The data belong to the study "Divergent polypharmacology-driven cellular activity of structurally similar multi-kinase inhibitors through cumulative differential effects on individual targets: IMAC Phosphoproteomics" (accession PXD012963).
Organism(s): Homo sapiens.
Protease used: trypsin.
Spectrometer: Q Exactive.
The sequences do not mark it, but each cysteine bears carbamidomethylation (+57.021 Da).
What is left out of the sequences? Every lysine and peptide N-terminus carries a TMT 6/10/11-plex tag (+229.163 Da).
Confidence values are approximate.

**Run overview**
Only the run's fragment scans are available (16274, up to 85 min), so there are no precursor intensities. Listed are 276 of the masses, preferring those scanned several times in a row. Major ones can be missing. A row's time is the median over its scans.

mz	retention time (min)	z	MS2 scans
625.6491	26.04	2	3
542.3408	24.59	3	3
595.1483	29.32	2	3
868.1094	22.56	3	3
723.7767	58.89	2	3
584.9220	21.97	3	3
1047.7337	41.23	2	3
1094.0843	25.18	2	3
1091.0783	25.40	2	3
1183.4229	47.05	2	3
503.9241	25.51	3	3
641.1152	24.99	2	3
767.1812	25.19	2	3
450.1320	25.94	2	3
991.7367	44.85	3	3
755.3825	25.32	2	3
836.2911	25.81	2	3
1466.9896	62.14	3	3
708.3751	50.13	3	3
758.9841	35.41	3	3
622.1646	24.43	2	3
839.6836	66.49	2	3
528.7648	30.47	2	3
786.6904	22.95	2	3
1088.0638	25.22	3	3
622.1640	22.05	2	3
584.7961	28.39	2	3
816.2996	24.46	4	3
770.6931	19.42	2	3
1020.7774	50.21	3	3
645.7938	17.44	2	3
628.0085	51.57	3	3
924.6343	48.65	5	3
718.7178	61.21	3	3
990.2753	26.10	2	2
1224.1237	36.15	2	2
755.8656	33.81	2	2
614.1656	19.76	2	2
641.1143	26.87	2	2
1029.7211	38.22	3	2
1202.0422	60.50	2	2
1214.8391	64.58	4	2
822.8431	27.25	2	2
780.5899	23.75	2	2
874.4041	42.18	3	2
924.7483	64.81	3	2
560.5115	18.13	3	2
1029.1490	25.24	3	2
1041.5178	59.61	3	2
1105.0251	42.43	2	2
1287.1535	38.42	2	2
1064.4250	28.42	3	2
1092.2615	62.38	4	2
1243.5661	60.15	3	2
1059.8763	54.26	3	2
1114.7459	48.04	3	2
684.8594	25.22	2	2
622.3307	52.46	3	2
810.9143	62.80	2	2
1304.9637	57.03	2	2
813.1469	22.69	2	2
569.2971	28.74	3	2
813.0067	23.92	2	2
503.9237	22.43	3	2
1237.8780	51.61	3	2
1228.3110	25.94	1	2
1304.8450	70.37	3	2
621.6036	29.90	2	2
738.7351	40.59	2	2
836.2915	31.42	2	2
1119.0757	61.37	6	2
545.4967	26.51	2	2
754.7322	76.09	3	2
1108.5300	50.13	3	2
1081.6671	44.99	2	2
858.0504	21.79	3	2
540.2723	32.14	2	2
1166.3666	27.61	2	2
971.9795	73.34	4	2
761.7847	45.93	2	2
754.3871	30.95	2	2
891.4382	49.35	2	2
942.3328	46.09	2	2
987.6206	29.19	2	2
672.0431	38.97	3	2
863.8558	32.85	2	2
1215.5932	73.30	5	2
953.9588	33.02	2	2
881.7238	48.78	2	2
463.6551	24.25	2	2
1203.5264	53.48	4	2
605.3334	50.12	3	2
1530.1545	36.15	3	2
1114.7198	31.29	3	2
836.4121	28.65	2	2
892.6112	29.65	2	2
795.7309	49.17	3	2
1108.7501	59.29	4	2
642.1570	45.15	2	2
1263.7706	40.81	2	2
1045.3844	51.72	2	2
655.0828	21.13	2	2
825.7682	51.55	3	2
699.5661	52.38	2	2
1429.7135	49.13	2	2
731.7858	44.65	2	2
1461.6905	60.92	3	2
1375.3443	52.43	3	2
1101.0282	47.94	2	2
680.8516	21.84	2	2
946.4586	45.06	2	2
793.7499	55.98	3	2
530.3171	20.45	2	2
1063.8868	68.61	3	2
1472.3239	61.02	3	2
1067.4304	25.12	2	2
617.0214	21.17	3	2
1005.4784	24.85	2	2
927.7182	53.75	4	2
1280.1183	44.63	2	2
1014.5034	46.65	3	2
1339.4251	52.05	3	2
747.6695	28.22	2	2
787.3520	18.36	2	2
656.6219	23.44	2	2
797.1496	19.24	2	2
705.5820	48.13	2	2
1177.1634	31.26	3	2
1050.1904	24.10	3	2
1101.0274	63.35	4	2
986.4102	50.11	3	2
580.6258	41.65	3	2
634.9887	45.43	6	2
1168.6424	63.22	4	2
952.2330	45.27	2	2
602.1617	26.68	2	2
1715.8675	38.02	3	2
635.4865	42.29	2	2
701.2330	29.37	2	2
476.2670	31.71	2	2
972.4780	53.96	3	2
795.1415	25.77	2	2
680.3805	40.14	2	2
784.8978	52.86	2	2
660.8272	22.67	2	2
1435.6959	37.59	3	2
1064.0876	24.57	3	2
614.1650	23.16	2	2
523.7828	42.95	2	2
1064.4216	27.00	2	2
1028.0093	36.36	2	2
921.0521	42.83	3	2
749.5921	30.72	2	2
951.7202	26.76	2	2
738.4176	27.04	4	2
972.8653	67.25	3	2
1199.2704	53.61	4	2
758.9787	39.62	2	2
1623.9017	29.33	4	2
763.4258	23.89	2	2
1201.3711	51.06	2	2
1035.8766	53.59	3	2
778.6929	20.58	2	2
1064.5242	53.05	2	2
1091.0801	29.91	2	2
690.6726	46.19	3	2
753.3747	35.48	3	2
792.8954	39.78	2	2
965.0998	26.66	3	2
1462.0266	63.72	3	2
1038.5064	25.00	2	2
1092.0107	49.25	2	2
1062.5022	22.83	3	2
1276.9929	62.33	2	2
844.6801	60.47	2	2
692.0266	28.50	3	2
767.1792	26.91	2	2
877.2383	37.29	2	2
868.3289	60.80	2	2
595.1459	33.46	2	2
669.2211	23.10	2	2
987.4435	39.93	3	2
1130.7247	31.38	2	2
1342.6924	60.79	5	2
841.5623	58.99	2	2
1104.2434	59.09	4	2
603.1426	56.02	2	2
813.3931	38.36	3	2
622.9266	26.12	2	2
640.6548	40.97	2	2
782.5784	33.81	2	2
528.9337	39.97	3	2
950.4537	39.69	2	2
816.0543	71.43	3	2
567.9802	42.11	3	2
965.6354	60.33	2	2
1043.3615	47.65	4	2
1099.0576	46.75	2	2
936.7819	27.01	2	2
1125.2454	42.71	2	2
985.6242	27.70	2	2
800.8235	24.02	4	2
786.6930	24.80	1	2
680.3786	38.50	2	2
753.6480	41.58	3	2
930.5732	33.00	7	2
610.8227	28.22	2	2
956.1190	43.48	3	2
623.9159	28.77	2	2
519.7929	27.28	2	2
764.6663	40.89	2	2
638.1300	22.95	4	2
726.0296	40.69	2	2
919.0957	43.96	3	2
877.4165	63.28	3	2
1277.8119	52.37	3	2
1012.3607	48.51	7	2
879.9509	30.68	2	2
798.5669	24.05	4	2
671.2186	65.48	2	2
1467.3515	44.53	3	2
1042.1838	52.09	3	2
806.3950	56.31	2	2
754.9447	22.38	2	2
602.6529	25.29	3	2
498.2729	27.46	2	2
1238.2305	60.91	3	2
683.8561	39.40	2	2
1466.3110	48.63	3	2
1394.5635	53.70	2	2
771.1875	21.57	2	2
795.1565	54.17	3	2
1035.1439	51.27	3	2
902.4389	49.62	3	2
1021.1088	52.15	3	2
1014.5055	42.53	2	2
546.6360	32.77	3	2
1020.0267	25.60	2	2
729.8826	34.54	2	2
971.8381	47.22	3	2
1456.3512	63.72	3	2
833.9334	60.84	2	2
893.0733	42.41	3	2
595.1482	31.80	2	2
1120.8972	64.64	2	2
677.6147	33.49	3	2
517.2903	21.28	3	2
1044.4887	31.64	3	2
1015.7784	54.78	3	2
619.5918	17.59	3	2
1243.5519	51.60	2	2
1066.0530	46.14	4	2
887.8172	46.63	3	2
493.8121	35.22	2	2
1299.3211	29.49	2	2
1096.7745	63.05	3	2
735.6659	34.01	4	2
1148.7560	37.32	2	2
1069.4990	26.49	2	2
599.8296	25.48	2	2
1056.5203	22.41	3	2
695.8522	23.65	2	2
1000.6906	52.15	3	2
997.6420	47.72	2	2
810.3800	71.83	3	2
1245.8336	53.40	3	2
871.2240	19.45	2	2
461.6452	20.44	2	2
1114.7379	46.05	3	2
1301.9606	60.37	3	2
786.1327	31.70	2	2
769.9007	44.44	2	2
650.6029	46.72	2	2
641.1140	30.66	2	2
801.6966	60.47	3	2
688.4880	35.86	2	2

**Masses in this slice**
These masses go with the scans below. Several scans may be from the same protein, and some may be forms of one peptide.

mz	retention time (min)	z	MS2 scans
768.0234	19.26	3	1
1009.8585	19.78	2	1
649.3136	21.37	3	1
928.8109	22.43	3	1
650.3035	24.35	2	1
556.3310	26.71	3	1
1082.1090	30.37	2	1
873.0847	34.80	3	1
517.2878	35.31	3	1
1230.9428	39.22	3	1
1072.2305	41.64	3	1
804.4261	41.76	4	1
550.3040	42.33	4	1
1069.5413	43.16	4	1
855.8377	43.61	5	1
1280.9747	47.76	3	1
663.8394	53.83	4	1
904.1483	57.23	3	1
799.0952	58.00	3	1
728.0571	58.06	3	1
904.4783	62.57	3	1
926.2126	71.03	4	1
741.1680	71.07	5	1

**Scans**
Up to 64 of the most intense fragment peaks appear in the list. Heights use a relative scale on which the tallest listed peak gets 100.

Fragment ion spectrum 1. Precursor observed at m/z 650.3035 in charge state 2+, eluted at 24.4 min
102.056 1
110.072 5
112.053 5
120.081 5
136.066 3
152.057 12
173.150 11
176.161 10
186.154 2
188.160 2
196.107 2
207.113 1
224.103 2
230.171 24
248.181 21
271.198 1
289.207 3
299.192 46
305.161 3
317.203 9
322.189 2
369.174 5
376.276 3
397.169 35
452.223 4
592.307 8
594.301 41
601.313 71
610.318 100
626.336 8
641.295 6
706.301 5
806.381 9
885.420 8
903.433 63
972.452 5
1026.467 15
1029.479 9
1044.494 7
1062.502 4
Identified fragments: immonium F (120.081); cleaved tag (230.171); y2-NH3 (305.161); y2 (322.189); a1 (369.174); b1 (397.169); y8^2 (452.223); y5 (594.301); precursor-H3PO4^2 (601.313); precursor-H2O^2 (641.295); b4 (706.301); y7 (806.381); y8-H2O (885.420); y8 (903.433)
Peptide: S[+79.9663]PPDGQSFR - very likely, 95%
From: SH3 domain-binding protein 2 (SH3BP2, P78314)

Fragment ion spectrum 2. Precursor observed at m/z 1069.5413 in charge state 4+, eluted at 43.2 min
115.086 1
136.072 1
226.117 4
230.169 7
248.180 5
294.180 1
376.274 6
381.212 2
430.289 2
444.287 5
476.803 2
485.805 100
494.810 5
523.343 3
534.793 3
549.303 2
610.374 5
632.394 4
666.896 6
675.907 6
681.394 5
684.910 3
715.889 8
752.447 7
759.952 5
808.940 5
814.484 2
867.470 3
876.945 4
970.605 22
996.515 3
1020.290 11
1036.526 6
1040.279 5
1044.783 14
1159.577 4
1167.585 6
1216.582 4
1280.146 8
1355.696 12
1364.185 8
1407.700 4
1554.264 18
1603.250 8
Identified fragments: int(PQ) (226.117); cleaved tag (230.169); int(PPV) (294.180); y1 (376.274); int(PPVS) (381.212); b4^2 (444.287); b5-H3PO4^2 (485.805); y2 (523.343); b5^2 (534.793); int(PPVSPA) (549.303); y3 (610.374); b8-H3PO4^2 (632.394); b9-H3PO4^2 (675.907); b9-H2O^2 (715.889); y5 (752.447); b11-H3PO4^2 (759.952); b11^2 (808.940); y6 (867.470); b5-H3PO4 (970.605); y7 (996.515); y8 (1159.577); y19-H3PO4^2 (1167.585); y19^2 (1216.582); y21-H3PO4^2 (1280.146); y10 (1355.696); y23-H3PO4^2 (1364.185); y24-H3PO4^2 (1407.700)
Peptide: AKTQT[+79.9663]PPVSPAPQPTEERLPSS[+79.9663]PVYEDAASFK as its M+2 isotope - likely, 65%; alternatively AKTQT[+79.9663]PPVSPAPQPTEERLPS[+79.9663]SPVYEDAASFK as its M+2 isotope - long shot, 10%; alternatively AKTQTPPVS[+79.9663]PAPQPTEERLPSS[+79.9663]PVYEDAASFK as its M+2 isotope - long shot, 5%; alternatively AKTQT[+79.9663]PPVSPAPQPT[+79.9663]EERLPSSPVYEDAASFK as its M+2 isotope - long shot, 5%; alternatively another sequence or form - long shot, 15%
Positional isomers that this scan does not fully resolve.
From: Src substrate cortactin (CTTN, Q14247)

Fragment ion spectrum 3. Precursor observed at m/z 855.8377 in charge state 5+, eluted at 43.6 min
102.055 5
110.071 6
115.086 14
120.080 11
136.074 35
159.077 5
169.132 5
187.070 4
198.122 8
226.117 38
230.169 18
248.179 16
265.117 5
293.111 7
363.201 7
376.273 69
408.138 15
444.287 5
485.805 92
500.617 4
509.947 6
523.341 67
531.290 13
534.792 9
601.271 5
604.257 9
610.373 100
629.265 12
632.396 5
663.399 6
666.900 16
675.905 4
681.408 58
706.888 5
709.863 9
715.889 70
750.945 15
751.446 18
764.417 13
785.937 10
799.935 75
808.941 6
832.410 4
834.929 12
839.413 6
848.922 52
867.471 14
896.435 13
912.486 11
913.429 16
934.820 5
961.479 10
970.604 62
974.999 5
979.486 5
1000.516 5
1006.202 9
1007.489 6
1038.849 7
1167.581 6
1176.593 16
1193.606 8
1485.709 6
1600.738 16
Identified fragments: immonium E (102.055); immonium F (120.080); immonium Y (136.074); int(AS) (159.077); int(DA) (187.070); int(PQ-CO) (198.122); int(PQ) (226.117); cleaved tag (230.169); int(YE-CO) (265.117); int(YE) (293.111); y1 (376.273); int(YED) (408.138); b4^2 (444.287); b5-H3PO4^2 (485.805); y2 (523.341); b5^2 (534.792); int(PVYED) (604.257); y3 (610.373); int(PPVS[+79.9663]PA) (629.265); b8-H3PO4^2 (632.396); y4-H2O (663.399); y4 (681.408); b9-H3PO4^2 (715.889); b10-H3PO4^2 (764.417); b11-H3PO4^2 (799.935); b11^2 (848.922); y6 (867.471); b13-H3PO4^2 (912.486); b13^2 (961.479); b5-H3PO4 (970.604); y7-NH3 (979.486); b24^3 (1038.849); y19-H2O^2 (1167.581); y19^2 (1176.593)
Peptide: AKTQT[+79.9663]PPVS[+79.9663]PAPQPTEERLPSSPVYEDAASFK as its M+2 isotope - very likely, 85%; alternatively AKT[+79.9663]QTPPVS[+79.9663]PAPQPTEERLPSSPVYEDAASFK as its M+2 isotope - long shot, 5%
Positional isomers that this scan does not fully resolve.
From: Src substrate cortactin (CTTN, Q14247)

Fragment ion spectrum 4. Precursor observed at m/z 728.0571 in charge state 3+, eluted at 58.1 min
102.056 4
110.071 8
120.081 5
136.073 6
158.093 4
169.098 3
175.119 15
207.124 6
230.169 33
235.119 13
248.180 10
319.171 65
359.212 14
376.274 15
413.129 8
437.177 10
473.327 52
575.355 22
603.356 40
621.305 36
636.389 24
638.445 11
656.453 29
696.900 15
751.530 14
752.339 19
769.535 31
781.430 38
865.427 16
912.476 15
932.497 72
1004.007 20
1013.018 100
Identified fragments: immonium E (102.056); immonium F (120.081); y1-NH3 (158.093); y1 (175.119); cleaved tag (230.169); y3 (319.171); b1 (359.212); b3 (621.305); b8^2 (696.900); b4 (752.339); y12^2 (781.430); b5 (865.427); y14^2 (912.476); b12^2 (932.497)
Peptide: EFDMILGKLENDGSR - near certain, 99%
From: Nuclear pore complex protein Nup93 (NUP93, Q8N1F7)

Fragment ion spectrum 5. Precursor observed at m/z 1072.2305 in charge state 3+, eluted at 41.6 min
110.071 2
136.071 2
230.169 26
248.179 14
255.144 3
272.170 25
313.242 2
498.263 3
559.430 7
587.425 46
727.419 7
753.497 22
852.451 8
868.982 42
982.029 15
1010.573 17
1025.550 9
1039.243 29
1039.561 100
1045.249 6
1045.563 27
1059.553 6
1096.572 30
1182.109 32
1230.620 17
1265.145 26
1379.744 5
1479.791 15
Identified fragments: cleaved tag (230.169); y2-NH3 (255.144); y2 (272.170); y4 (498.263); a1 (559.430); b1 (587.425); y11^2 (727.419); b3-H3PO4 (753.497); y8 (852.451); y13^2 (868.982); y15^2 (982.029); b12-H3PO4^2 (1010.573); y16^2 (1025.550); precursor-H3PO4^3 (1039.243); b12^2 (1059.553); y10 (1096.572); y19^2 (1182.109); y21-H3PO4^2 (1265.145); b9-H3PO4 (1379.744)
Peptide: KPS[+79.9663]PSESPEPWKPFPAVSPEPR as its M+1 isotope - very likely, 90%
From: Chromosome alignment-maintaining phosphoprotein 1 (CHAMP1, Q96JM3)

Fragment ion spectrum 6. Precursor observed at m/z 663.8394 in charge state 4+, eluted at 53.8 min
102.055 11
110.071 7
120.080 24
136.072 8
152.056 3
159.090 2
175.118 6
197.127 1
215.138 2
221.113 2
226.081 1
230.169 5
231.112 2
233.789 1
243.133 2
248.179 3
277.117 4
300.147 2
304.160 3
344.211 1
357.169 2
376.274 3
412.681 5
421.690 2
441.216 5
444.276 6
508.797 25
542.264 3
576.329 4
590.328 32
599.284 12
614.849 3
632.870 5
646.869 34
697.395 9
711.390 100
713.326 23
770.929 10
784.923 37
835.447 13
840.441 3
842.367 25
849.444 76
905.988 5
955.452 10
Identified fragments: immonium E (102.055); immonium H (110.071); immonium F (120.080); immonium W (159.090); y1 (175.118); int(LE-CO) (215.138); y3^2 (221.113); cleaved tag (230.169); int(LE) (243.133); int(EF) (277.117); y5^2 (300.147); y2 (304.160); b1 (344.211); y6^2 (357.169); y7-H2O^2 (412.681); y7^2 (421.690); y3 (441.216); b3^2 (444.276); b4^2 (508.797); y4 (542.264); b5^2 (590.328); y5 (599.284); b6^2 (646.869); b7^2 (711.390); y6 (713.326); b8^2 (784.923); b9-H2O^2 (840.441); y7 (842.367); b9^2 (849.444); b10^2 (905.988); y8 (955.452)
Peptide: NWKEYLEFEIENGTHER - near certain, 99%
From: Pre-mRNA-processing factor 39 (PRPF39, Q86UA1)

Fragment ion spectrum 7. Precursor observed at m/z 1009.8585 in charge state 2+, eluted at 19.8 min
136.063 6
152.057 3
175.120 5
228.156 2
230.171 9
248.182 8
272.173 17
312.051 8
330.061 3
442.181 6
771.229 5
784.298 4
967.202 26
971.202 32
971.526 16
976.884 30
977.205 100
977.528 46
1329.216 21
Identified fragments: none
Peptide: not identified

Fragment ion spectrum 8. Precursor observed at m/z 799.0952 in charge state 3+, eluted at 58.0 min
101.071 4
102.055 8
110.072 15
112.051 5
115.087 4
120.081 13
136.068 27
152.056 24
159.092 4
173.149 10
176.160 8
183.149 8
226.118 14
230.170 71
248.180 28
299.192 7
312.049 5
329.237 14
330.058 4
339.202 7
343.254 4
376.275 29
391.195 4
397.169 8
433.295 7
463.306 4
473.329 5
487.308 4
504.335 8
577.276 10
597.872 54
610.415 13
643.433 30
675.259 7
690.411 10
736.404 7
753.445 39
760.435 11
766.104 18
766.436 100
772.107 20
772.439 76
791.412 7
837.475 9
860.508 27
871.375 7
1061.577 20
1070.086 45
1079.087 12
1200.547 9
Identified fragments: immonium Q (101.071); immonium F (120.081); immonium W (159.092); cleaved tag (230.170); y1 (376.275); b1 (397.169); y2-NH3 (487.308); y2 (504.335); b3-H3PO4 (577.276); y5^2 (597.872); b3 (675.259); y3 (690.411); y8^2 (753.445); precursor-H3PO4^3 (766.104); precursor-H3PO4^3 iso1 (766.436); b5-H3PO4 (791.412); y4 (837.475); y10^2 (860.508); b5-H2O (871.375); b8 (1200.547)
Peptide: S[+79.9663]YDLTPVDKFWQK as its M+1 isotope - near certain, 98%
From: Sec1 family domain-containing protein 1 (SCFD1, Q8WVM8)

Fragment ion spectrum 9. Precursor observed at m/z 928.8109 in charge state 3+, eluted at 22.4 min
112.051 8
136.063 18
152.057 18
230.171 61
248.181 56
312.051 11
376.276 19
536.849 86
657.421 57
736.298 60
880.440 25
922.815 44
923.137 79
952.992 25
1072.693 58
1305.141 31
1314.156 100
Identified fragments: cleaved tag (230.171); y1 (376.276); y5^2 (536.849); y7^2 (657.421); b10^2 (736.298); b5 (880.440); precursor-H2O^3 (922.815); precursor-NH3^3 (923.137); y12^2 (952.992); y5 (1072.693)
Peptide: RSYEDDDDMDLQPNKQK - very likely, 90%
From: Mini-chromosome maintenance complex-binding protein (MCMBP, Q9BTE3)

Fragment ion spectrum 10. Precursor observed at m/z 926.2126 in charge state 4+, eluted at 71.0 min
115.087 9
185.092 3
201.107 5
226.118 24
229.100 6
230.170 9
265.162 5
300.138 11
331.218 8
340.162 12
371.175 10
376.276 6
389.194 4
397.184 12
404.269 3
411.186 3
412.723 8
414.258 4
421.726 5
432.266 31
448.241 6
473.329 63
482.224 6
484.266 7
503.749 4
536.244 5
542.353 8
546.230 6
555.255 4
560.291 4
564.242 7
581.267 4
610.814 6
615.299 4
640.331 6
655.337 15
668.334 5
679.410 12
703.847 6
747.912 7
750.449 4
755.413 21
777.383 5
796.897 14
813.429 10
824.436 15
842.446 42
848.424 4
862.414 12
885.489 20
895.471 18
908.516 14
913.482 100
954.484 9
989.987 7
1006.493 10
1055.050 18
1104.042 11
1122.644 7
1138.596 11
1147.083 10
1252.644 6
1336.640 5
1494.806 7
Identified fragments: int(PS) (185.092); int(PM-CO) (201.107); int(PQ) (226.118); int(PM) (229.100); cleaved tag (230.170); int(PMA) (300.138); b1 (331.218); int(PQN) (340.162); int(PMAA) (371.175); y1 (376.276); y4^2 (389.194); int(PQNG) (397.184); a2 (404.269); int(PPES) (411.186); b2-H2O (414.258); b2 (432.266); y2 (473.329); int(PPESA) (482.224); y7^2 (503.749); y3-H3PO4 (542.353); int(PSPMAA) (555.255); y8^2 (560.291); int(PQNGPS) (581.267); y9^2 (610.814); int(PMAALM) (615.299); y3 (640.331); y10^2 (668.334); y4-H3PO4 (679.410); y11^2 (703.847); y13-H3PO4^2 (747.912); y5-H3PO4 (750.449); b5 (755.413); y4 (777.383); y13^2 (796.897); y14-H3PO4^2 (813.429); b6-H2O (824.436); b6 (842.446); y5 (848.424); y14^2 (862.414); a7 (885.489); b7-H2O (895.471); y7-H3PO4 (908.516); b7 (913.482); y16^2 (954.484); y17^2 (989.987); y7 (1006.493); y19-H3PO4^2 (1055.050); y19^2 (1104.042); y9-H3PO4 (1122.644); b9 (1138.596); b10 (1252.644); y24-H2O^2 (1336.640); y13-H3PO4 (1494.806)
Peptide: TTPPESAPQNGPSPMAALMSVADTLGTAHS[+79.9663]PK as its M+2 isotope - near certain, 98%
From: Probable E3 ubiquitin-protein ligase IRF2BPL (IRF2BPL, Q9H1B7)

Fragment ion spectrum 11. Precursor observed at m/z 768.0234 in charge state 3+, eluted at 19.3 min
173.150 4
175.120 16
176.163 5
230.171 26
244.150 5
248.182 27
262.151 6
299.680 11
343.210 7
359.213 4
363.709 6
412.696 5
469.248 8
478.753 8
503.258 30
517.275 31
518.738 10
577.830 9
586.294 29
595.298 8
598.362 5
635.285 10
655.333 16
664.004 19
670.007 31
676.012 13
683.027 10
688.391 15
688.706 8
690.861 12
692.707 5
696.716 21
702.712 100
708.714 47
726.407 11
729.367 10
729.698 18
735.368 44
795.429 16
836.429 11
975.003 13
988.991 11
Identified fragments: none
Peptide: not identified

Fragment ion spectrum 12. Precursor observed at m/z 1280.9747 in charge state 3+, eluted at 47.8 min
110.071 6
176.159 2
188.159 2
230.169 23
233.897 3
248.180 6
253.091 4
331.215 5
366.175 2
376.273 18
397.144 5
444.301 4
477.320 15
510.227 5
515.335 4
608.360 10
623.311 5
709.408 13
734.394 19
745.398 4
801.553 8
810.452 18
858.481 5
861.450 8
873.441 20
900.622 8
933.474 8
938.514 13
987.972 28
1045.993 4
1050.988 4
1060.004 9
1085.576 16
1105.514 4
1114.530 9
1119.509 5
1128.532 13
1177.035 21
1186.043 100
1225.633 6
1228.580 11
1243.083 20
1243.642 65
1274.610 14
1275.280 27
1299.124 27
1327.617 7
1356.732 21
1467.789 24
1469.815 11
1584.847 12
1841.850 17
Identified fragments: immonium H (110.071); cleaved tag (230.169); int(HD) (253.091); b1 (331.215); int(HDL) (366.175); y1 (376.273); int(DGSH) (397.144); b2 (444.301); y2 (477.320); b5^2 (515.335); y3 (608.360); y4 (709.408); b8^2 (734.394); b3 (801.553); y5 (810.452); y13^2 (861.450); b10^2 (873.441); b4 (900.622); y15^2 (933.474); y6 (938.514); b12^2 (987.972); b14-H2O^2 (1050.988); b14^2 (1060.004); y7 (1085.576); y18^2 (1105.514); b15-H2O^2 (1119.509); b15^2 (1128.532); b16-H2O^2 (1177.035); b16^2 (1186.043); y9-H2O (1225.633); y9 (1243.642); precursor-H2O^3 (1274.610); b18^2 (1299.124); b19^2 (1327.617); y10 (1356.732); b8 (1467.789); y11 (1469.815); y12 (1584.847)
Peptide: TIKVECYDYDNDGSHDLIGTFQTTMTK as its M+1 isotope - near certain, 99%
From: Copine-3 (CPNE3, O75131)

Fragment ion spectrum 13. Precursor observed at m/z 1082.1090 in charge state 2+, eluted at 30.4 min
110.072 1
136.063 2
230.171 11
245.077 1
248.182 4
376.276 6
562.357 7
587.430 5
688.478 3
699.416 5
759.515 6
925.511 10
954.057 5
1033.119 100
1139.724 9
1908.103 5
Identified fragments: immonium H (110.072); cleaved tag (230.171); y1 (376.276); y2 (562.357); b1 (587.430); b2 (688.478); y3 (699.416); b3 (759.515); y5 (925.511); b7-H3PO4 (1139.724)
Peptide: KTAPTLS[+79.9663]PEHWK as its M+1 isotope - very likely, 90%; alternatively KTAPT[+79.9663]LSPEHWK as its M+1 isotope - long shot, 5%
Positional isomers that this scan does not fully resolve.
From: Chromosome alignment-maintaining phosphoprotein 1 (CHAMP1, Q96JM3)

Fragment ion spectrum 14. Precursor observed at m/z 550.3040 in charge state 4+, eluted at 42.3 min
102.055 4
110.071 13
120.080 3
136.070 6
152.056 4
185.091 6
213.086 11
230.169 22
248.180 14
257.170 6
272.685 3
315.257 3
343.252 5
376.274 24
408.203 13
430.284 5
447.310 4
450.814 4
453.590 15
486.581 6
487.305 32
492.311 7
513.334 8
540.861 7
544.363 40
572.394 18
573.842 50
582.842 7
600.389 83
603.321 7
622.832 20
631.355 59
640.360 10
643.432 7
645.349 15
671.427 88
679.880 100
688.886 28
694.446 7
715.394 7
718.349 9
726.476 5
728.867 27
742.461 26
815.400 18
Identified fragments: int(PD-CO) (185.091); int(PD) (213.086); cleaved tag (230.169); y3^2 (272.685); a1 (315.257); b1 (343.252); y1 (376.274); b2 (430.284); y2 (447.310); b3 (487.305); y7-H3PO4^2 (492.311); y3 (544.363); a4 (572.394); y8-H3PO4^2 (573.842); b4 (600.389); y8^2 (622.832); y9-H3PO4^2 (631.355); a5 (643.432); b5 (671.427); y10-H3PO4^2 (679.880); y11-H3PO4^2 (715.394); y10^2 (728.867); b6 (742.461)
Peptide: LSGLAAPDYTRLS[+79.9663]PAK - very likely, 90%; alternatively LSGLAAPDYT[+79.9663]RLSPAK - long shot, 10%
Positional isomers that this scan does not fully resolve.
From: Histone-lysine N-methyltransferase, H3 lysine-79 specific (DOT1L, Q8TEK3)

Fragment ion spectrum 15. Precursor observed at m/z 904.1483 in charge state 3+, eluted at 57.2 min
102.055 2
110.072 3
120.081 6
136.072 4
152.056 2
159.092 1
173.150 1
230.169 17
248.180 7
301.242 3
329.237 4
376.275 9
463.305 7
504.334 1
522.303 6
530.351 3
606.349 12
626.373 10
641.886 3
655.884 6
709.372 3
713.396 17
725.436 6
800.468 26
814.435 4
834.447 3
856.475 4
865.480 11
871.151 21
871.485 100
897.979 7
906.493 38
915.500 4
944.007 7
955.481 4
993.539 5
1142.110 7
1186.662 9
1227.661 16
Identified fragments: immonium F (120.081); cleaved tag (230.169); a1 (301.242); b1 (329.237); y1 (376.275); y2 (463.305); b8^2 (522.303); b10-H3PO4^2 (606.349); y3 (626.373); b11-H3PO4^2 (655.884); b12-H3PO4^2 (713.396); y4 (725.436); b6 (800.468); precursor-H3PO4^3 (871.151); precursor-H3PO4^3 iso1 (871.485); y14-H3PO4^2 (906.493); b16-H3PO4^2 (944.007); y14^2 (955.481); b17-H3PO4^2 (993.539); y19-H3PO4^2 (1142.110); y8 (1186.662)
Peptide: VGSVLDSRVS[+79.9663]VDSNLFVYSK as its M+1 isotope - very likely, 95%
From: DmX-like protein 2 (DMXL2, Q8TDJ6)

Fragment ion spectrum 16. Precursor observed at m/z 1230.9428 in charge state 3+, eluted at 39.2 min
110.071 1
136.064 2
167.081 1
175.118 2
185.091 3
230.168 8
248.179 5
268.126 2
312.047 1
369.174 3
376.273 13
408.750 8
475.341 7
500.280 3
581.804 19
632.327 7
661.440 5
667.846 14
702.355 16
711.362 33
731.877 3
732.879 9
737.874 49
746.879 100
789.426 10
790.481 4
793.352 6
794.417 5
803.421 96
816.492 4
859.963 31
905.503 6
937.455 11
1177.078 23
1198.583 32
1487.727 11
Identified fragments: int(PS-H2O) (167.081); int(PS) (185.091); cleaved tag (230.168); y1 (376.273); b3^2 (408.750); y2 (475.341); b7^2 (581.804); b8^2 (632.327); y4 (661.440); b9^2 (667.846); b10-H2O^2 (702.355); b10^2 (711.362); b11-H2O^2 (737.874); b11^2 (746.879); y5 (790.481); y12^2 (793.352); b12-H2O^2 (794.417); b12^2 (803.421); b3 (816.492); b13^2 (859.963); y6 (905.503); y16-H3PO4^2 (937.455); y12-H3PO4 (1487.727)
Peptide: NKDSGSDTASAIIPSTTPS[+79.9663]VDSDDESVVK as its M+1 isotope - toss-up, 45%; alternatively NKDSGSDTASAIIPSTTPSVDS[+79.9663]DDESVVK as its M+1 isotope - toss-up, 40%; alternatively NKDSGSDTASAIIPSTT[+79.9663]PSVDSDDESVVK as its M+1 isotope - long shot, 5%
Positional isomers that this scan does not fully resolve.
From: Rab11 family-interacting protein 1 (RAB11FIP1, Q6WKZ4)

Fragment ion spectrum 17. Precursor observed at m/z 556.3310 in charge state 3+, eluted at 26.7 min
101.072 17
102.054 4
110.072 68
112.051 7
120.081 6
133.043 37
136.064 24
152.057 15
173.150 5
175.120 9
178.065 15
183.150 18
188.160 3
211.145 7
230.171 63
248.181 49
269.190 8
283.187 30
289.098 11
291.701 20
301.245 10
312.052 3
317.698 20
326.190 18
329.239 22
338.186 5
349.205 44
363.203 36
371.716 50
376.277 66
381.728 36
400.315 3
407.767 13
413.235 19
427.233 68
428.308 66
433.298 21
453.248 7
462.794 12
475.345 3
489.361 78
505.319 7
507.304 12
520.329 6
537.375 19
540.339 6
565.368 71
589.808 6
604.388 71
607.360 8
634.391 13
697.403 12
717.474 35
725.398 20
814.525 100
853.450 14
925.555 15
Identified fragments: immonium Q (101.072); immonium H (110.072); immonium C(cam) (133.043); int(PL-CO) (183.150); int(PL) (211.145); cleaved tag (230.171); b3^2 (283.187); int(CQ) (289.098); a1 (301.245); b1 (329.239); b4^2 (363.203); y1 (376.277); a2 (400.315); y5^2 (407.767); b5^2 (427.233); b2 (428.308); y6-H2O^2 (462.794); y2 (489.361); a3 (537.375); b3 (565.368); y3 (604.388); a4 (697.403); y4 (717.474); b4 (725.398); y5 (814.525); b5 (853.450); y6-NH3 (925.555)
Peptide: VVHCQPLDLK - near certain, 99%
From: Protein sprouty homolog 4 (SPRY4, Q9C004)

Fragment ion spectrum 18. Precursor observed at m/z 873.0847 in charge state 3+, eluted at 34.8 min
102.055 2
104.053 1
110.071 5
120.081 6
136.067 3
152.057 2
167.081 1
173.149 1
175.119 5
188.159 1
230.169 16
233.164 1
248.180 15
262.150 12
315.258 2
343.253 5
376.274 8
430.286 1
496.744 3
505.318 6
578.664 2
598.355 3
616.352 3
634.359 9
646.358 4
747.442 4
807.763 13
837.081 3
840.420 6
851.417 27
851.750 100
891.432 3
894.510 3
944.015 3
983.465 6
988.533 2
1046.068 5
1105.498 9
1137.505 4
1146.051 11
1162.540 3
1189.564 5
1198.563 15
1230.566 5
Identified fragments: immonium E (102.055); immonium M (104.053); y1 (175.119); cleaved tag (230.169); y2 (262.150); a1 (315.258); b1 (343.253); b2 (430.286); b4 (646.358); precursor-CH4SO^3 (851.417); precursor-CH4SO^3 iso1 (851.750); b6 (891.432); b16^2 (983.465); y20-CH4SO^2 (1105.498); y20^2 (1137.505); b9-H2O (1162.540)
Peptide: LSSEMNTSTVNSAREELM[+15.9949]ESR as its M+1 isotope - very likely, 90%
From: Lamin-B1 (LMNB1, P20700)

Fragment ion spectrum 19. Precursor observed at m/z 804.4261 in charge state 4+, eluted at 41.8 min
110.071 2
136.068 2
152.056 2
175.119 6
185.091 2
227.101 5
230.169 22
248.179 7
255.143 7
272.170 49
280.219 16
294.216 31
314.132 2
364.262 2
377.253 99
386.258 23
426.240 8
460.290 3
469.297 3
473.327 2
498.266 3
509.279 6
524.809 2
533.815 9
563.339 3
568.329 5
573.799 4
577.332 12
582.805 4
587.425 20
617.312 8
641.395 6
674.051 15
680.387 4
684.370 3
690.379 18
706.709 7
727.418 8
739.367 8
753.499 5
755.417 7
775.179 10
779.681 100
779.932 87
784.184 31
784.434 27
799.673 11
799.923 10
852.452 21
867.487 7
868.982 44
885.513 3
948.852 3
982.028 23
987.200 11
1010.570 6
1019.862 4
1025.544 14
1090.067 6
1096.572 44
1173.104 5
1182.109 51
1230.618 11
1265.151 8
Identified fragments: y1 (175.119); int(PS) (185.091); int(PE) (227.101); cleaved tag (230.169); y2-NH3 (255.143); y2 (272.170); b1^2 (294.216); int(PSE) (314.132); b3-H3PO4^2 (377.253); b3^2 (426.240); b5-H3PO4^2 (469.297); y4 (498.266); b5-H2O^2 (509.279); b6-H3PO4^2 (533.815); b6-H2O^2 (573.799); b7-H3PO4^2 (577.332); b6^2 (582.805); b1 (587.425); b7-H2O^2 (617.312); int(PWK) (641.395); y6 (684.370); b9-H3PO4^2 (690.379); b12^3 (706.709); y11^2 (727.418); b9^2 (739.367); b3-H3PO4 (753.499); precursor-H3PO4^4 (779.681); precursor-H3PO4^4 iso1 (779.932); precursor-H2O^4 (799.673); precursor-NH3^4 (799.923); y8 (852.452); int(PEPWK) (867.487); y13^2 (868.982); int(PWKPF) (885.513); y15^2 (982.028); b12-H3PO4^2 (1010.570); y16^2 (1025.544); y17^2 (1090.067); y10 (1096.572); b14-NH3^2 (1173.104); y19^2 (1182.109); y21-H3PO4^2 (1265.151)
Peptide: KPS[+79.9663]PSESPEPWKPFPAVSPEPR as its M+1 isotope - near certain, 98%
From: Chromosome alignment-maintaining phosphoprotein 1 (CHAMP1, Q96JM3)

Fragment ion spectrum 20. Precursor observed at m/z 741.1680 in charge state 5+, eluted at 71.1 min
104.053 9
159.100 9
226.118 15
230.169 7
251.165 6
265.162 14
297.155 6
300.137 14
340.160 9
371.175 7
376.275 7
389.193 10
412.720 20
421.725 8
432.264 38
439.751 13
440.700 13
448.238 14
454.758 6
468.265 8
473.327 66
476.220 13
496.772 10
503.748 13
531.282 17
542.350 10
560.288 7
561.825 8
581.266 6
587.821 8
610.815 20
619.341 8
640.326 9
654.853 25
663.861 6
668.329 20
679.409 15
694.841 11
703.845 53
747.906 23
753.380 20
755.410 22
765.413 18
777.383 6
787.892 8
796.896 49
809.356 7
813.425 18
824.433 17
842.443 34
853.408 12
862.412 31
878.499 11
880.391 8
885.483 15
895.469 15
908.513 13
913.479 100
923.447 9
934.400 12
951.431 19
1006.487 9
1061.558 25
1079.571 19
Identified fragments: immonium M (104.053); int(PQ) (226.118); cleaved tag (230.169); int(APQ) (297.155); int(PMA) (300.137); int(PMAA) (371.175); y1 (376.275); y4^2 (389.193); b2 (432.264); y7-H3PO4^2 (454.758); y2 (473.327); y7^2 (503.748); y3-H3PO4 (542.350); y8^2 (560.288); y9-H3PO4^2 (561.825); y9^2 (610.815); y10-H3PO4^2 (619.341); y3 (640.326); y11-H3PO4^2 (654.853); y10^2 (668.329); y4-H3PO4 (679.409); y11-H2O^2 (694.841); y11^2 (703.845); y13-H3PO4^2 (747.906); y12^2 (753.380); b5 (755.410); y4 (777.383); y13-H2O^2 (787.892); y13^2 (796.896); y14-H3PO4^2 (813.425); b6-H2O (824.433); b6 (842.443); y14-H2O^2 (853.408); y14^2 (862.412); a7 (885.483); b7-H2O (895.469); y7-H3PO4 (908.513); b7 (913.479); y7 (1006.487)
Peptide: TTPPESAPQN[+0.9840]GPSPMAALMSVADTLGTAHS[+79.9663]PK as its M+1 isotope - toss-up, 60%; alternatively TTPPESAPQNGPSPMAALMSVADTLGTAHS[+79.9663]PK as its M+2 isotope - long shot, 25%; alternatively another sequence or form - long shot, 15%
Deamidation and a 13C precursor both add about 1 Da.
From: Probable E3 ubiquitin-protein ligase IRF2BPL (IRF2BPL, Q9H1B7)

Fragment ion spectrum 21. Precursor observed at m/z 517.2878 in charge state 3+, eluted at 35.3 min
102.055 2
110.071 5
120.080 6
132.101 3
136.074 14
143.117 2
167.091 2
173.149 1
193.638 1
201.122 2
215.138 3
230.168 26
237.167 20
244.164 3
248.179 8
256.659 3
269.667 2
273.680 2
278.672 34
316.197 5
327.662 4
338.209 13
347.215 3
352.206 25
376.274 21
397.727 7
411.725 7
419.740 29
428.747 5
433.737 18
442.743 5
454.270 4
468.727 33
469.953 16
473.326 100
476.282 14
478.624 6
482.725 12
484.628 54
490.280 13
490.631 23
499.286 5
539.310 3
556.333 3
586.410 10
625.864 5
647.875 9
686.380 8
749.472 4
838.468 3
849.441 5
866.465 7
Identified fragments: immonium F (120.080); immonium Y (136.074); b1^2 (193.638); cleaved tag (230.168); y2^2 (237.167); b2^2 (244.164); b3-H3PO4^2 (278.672); b3^2 (327.662); b4-H3PO4^2 (352.206); y1 (376.274); b5-H3PO4^2 (433.737); y2 (473.326); b5^2 (482.725); precursor-H3PO4^3 (484.628); b6-H3PO4^2 (490.280); b3-H3PO4 (556.333); y3 (586.410); y4 (749.472); b5-H3PO4 (866.465)
Peptide: RTS[+79.9663]FYLPK - very likely, 85%; alternatively RT[+79.9663]SFYLPK - long shot, 10%
Positional isomers that this scan does not fully resolve.
From: Ras association domain-containing protein 1 (RASSF1, Q9NS23)

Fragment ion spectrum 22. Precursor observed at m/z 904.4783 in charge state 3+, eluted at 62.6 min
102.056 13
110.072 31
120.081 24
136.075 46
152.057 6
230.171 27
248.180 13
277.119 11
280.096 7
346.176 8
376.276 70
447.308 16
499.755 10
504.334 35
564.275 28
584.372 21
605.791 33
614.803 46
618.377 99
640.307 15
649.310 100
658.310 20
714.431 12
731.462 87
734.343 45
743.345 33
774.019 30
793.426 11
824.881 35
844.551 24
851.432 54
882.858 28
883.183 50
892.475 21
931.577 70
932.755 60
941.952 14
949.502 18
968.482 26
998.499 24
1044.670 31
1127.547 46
Identified fragments: immonium E (102.056); immonium F (120.081); immonium Y (136.075); cleaved tag (230.171); int(EF) (277.119); y1 (376.276); y2 (504.334); y3 (618.377); y4-NH3 (714.431); y4 (731.462); y5 (844.551); b5 (851.432); y6 (931.577); b6 (998.499); y7 (1044.670); b7 (1127.547)
Peptide: LYESEFETSSTYISILNQK as its M+1 isotope - near certain, 99%
From: DmX-like protein 2 (DMXL2, Q8TDJ6)

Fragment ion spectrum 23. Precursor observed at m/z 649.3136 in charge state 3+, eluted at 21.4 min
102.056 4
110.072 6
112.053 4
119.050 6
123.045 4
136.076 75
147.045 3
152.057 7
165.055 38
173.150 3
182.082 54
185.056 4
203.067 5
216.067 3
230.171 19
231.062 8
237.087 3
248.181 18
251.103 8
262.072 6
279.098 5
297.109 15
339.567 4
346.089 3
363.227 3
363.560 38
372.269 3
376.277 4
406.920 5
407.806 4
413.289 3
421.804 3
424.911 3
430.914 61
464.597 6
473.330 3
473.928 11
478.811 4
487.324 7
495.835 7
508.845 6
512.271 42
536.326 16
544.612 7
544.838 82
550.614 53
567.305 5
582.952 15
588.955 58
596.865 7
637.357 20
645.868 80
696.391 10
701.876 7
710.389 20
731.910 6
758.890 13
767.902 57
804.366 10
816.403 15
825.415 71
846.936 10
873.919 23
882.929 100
Identified fragments: immonium E (102.056); immonium Y (136.076); y1 (182.082); int(DS-H2O) (185.056); int(DS) (203.067); cleaved tag (230.171); int(DD) (231.062); y2-H2O (279.098); y2 (297.109); int(DDD) (346.089); b2^2 (372.269); b3-NH3^2 (413.289); b3^2 (421.804); b4-NH3^2 (478.811); b4^2 (487.324); b5-NH3^2 (536.326); b5^2 (544.838); b7-NH3^2 (637.357); b7^2 (645.868); b8-NH3^2 (701.876); b8^2 (710.389); b9-H2O^2 (758.890); b9^2 (767.902); b10-H2O^2 (816.403); b10^2 (825.415); b11-H2O^2 (873.919); b11^2 (882.929)
Peptide: RKVMDSDEDDDY - near certain, 99%
From: Programmed cell death protein 5 (PDCD5, O14737)

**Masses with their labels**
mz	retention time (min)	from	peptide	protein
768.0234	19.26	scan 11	unknown	-
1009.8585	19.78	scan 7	unknown	-
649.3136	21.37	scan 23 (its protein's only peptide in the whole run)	RKVMDSDEDDDY	PDCD5 (rests on one peptide)
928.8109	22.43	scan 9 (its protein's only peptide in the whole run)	RSYEDDDDMDLQPNKQK	MCMBP (rests on one peptide)
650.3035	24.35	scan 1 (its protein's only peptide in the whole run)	S[+79.9663]PPDGQSFR	SH3BP2 (rests on one peptide)
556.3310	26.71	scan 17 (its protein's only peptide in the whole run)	VVHCQPLDLK	SPRY4 (rests on one peptide)
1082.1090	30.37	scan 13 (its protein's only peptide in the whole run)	KTAPTLS[+79.9663]PEHWK as its M+1 isotope (site uncertain)	CHAMP1 (rests on one peptide)
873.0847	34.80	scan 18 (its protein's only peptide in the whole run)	LSSEMNTSTVNSAREELM[+15.9949]ESR as its M+1 isotope	LMNB1 (rests on one peptide)
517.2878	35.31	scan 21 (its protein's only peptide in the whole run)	RTS[+79.9663]FYLPK (site uncertain)	RASSF1 (rests on one peptide)
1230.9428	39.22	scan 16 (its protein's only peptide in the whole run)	NKDSGSDTASAIIPSTTPS[+79.9663]VDSDDESVVK as its M+1 isotope (site uncertain)	RAB11FIP1 (rests on one peptide)
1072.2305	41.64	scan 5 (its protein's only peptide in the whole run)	KPS[+79.9663]PSESPEPWKPFPAVSPEPR as its M+1 isotope	CHAMP1 (rests on one peptide)
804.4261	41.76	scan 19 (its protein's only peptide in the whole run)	KPS[+79.9663]PSESPEPWKPFPAVSPEPR as its M+1 isotope	CHAMP1 (rests on one peptide)
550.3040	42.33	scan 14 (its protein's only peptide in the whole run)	LSGLAAPDYTRLS[+79.9663]PAK (site uncertain)	DOT1L (rests on one peptide)
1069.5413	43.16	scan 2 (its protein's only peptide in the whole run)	AKTQT[+79.9663]PPVSPAPQPTEERLPSS[+79.9663]PVYEDAASFK as its M+2 isotope (site uncertain)	CTTN (rests on one peptide)
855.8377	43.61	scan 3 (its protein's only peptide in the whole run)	AKTQT[+79.9663]PPVS[+79.9663]PAPQPTEERLPSSPVYEDAASFK as its M+2 isotope (site uncertain)	CTTN (rests on one peptide)
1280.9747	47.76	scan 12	TIKVECYDYDNDGSHDLIGTFQTTMTK as its M+1 isotope	CPNE3
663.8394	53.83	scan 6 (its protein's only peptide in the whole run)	NWKEYLEFEIENGTHER	PRPF39 (rests on one peptide)
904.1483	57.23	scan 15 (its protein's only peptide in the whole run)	VGSVLDSRVS[+79.9663]VDSNLFVYSK as its M+1 isotope	DMXL2 (rests on one peptide)
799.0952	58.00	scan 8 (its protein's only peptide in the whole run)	S[+79.9663]YDLTPVDKFWQK as its M+1 isotope	SCFD1 (rests on one peptide)
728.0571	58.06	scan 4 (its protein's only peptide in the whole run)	EFDMILGKLENDGSR	NUP93 (rests on one peptide)
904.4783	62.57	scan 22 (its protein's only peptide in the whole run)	LYESEFETSSTYISILNQK as its M+1 isotope	DMXL2 (rests on one peptide)
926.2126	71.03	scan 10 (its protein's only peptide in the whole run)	TTPPESAPQNGPSPMAALMSVADTLGTAHS[+79.9663]PK as its M+2 isotope	IRF2BPL (rests on one peptide)
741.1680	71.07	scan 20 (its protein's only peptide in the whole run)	TTPPESAPQN[+0.9840]GPSPMAALMSVADTLGTAHS[+79.9663]PK as its M+1 isotope (uncertain)	IRF2BPL (rests on one peptide)

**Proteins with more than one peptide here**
- Scans 5, 13 and 19: 2 peptides of Chromosome alignment-maintaining phosphoprotein 1 (CHAMP1, Q96JM3). These scans cover residues 280-301 and 399-410 of its 812 residues.
- Scans 15 and 22: 2 peptides of DmX-like protein 2 (DMXL2, Q8TDJ6). These scans cover residues 1131-1150 and 1757-1775 of its 3036 residues.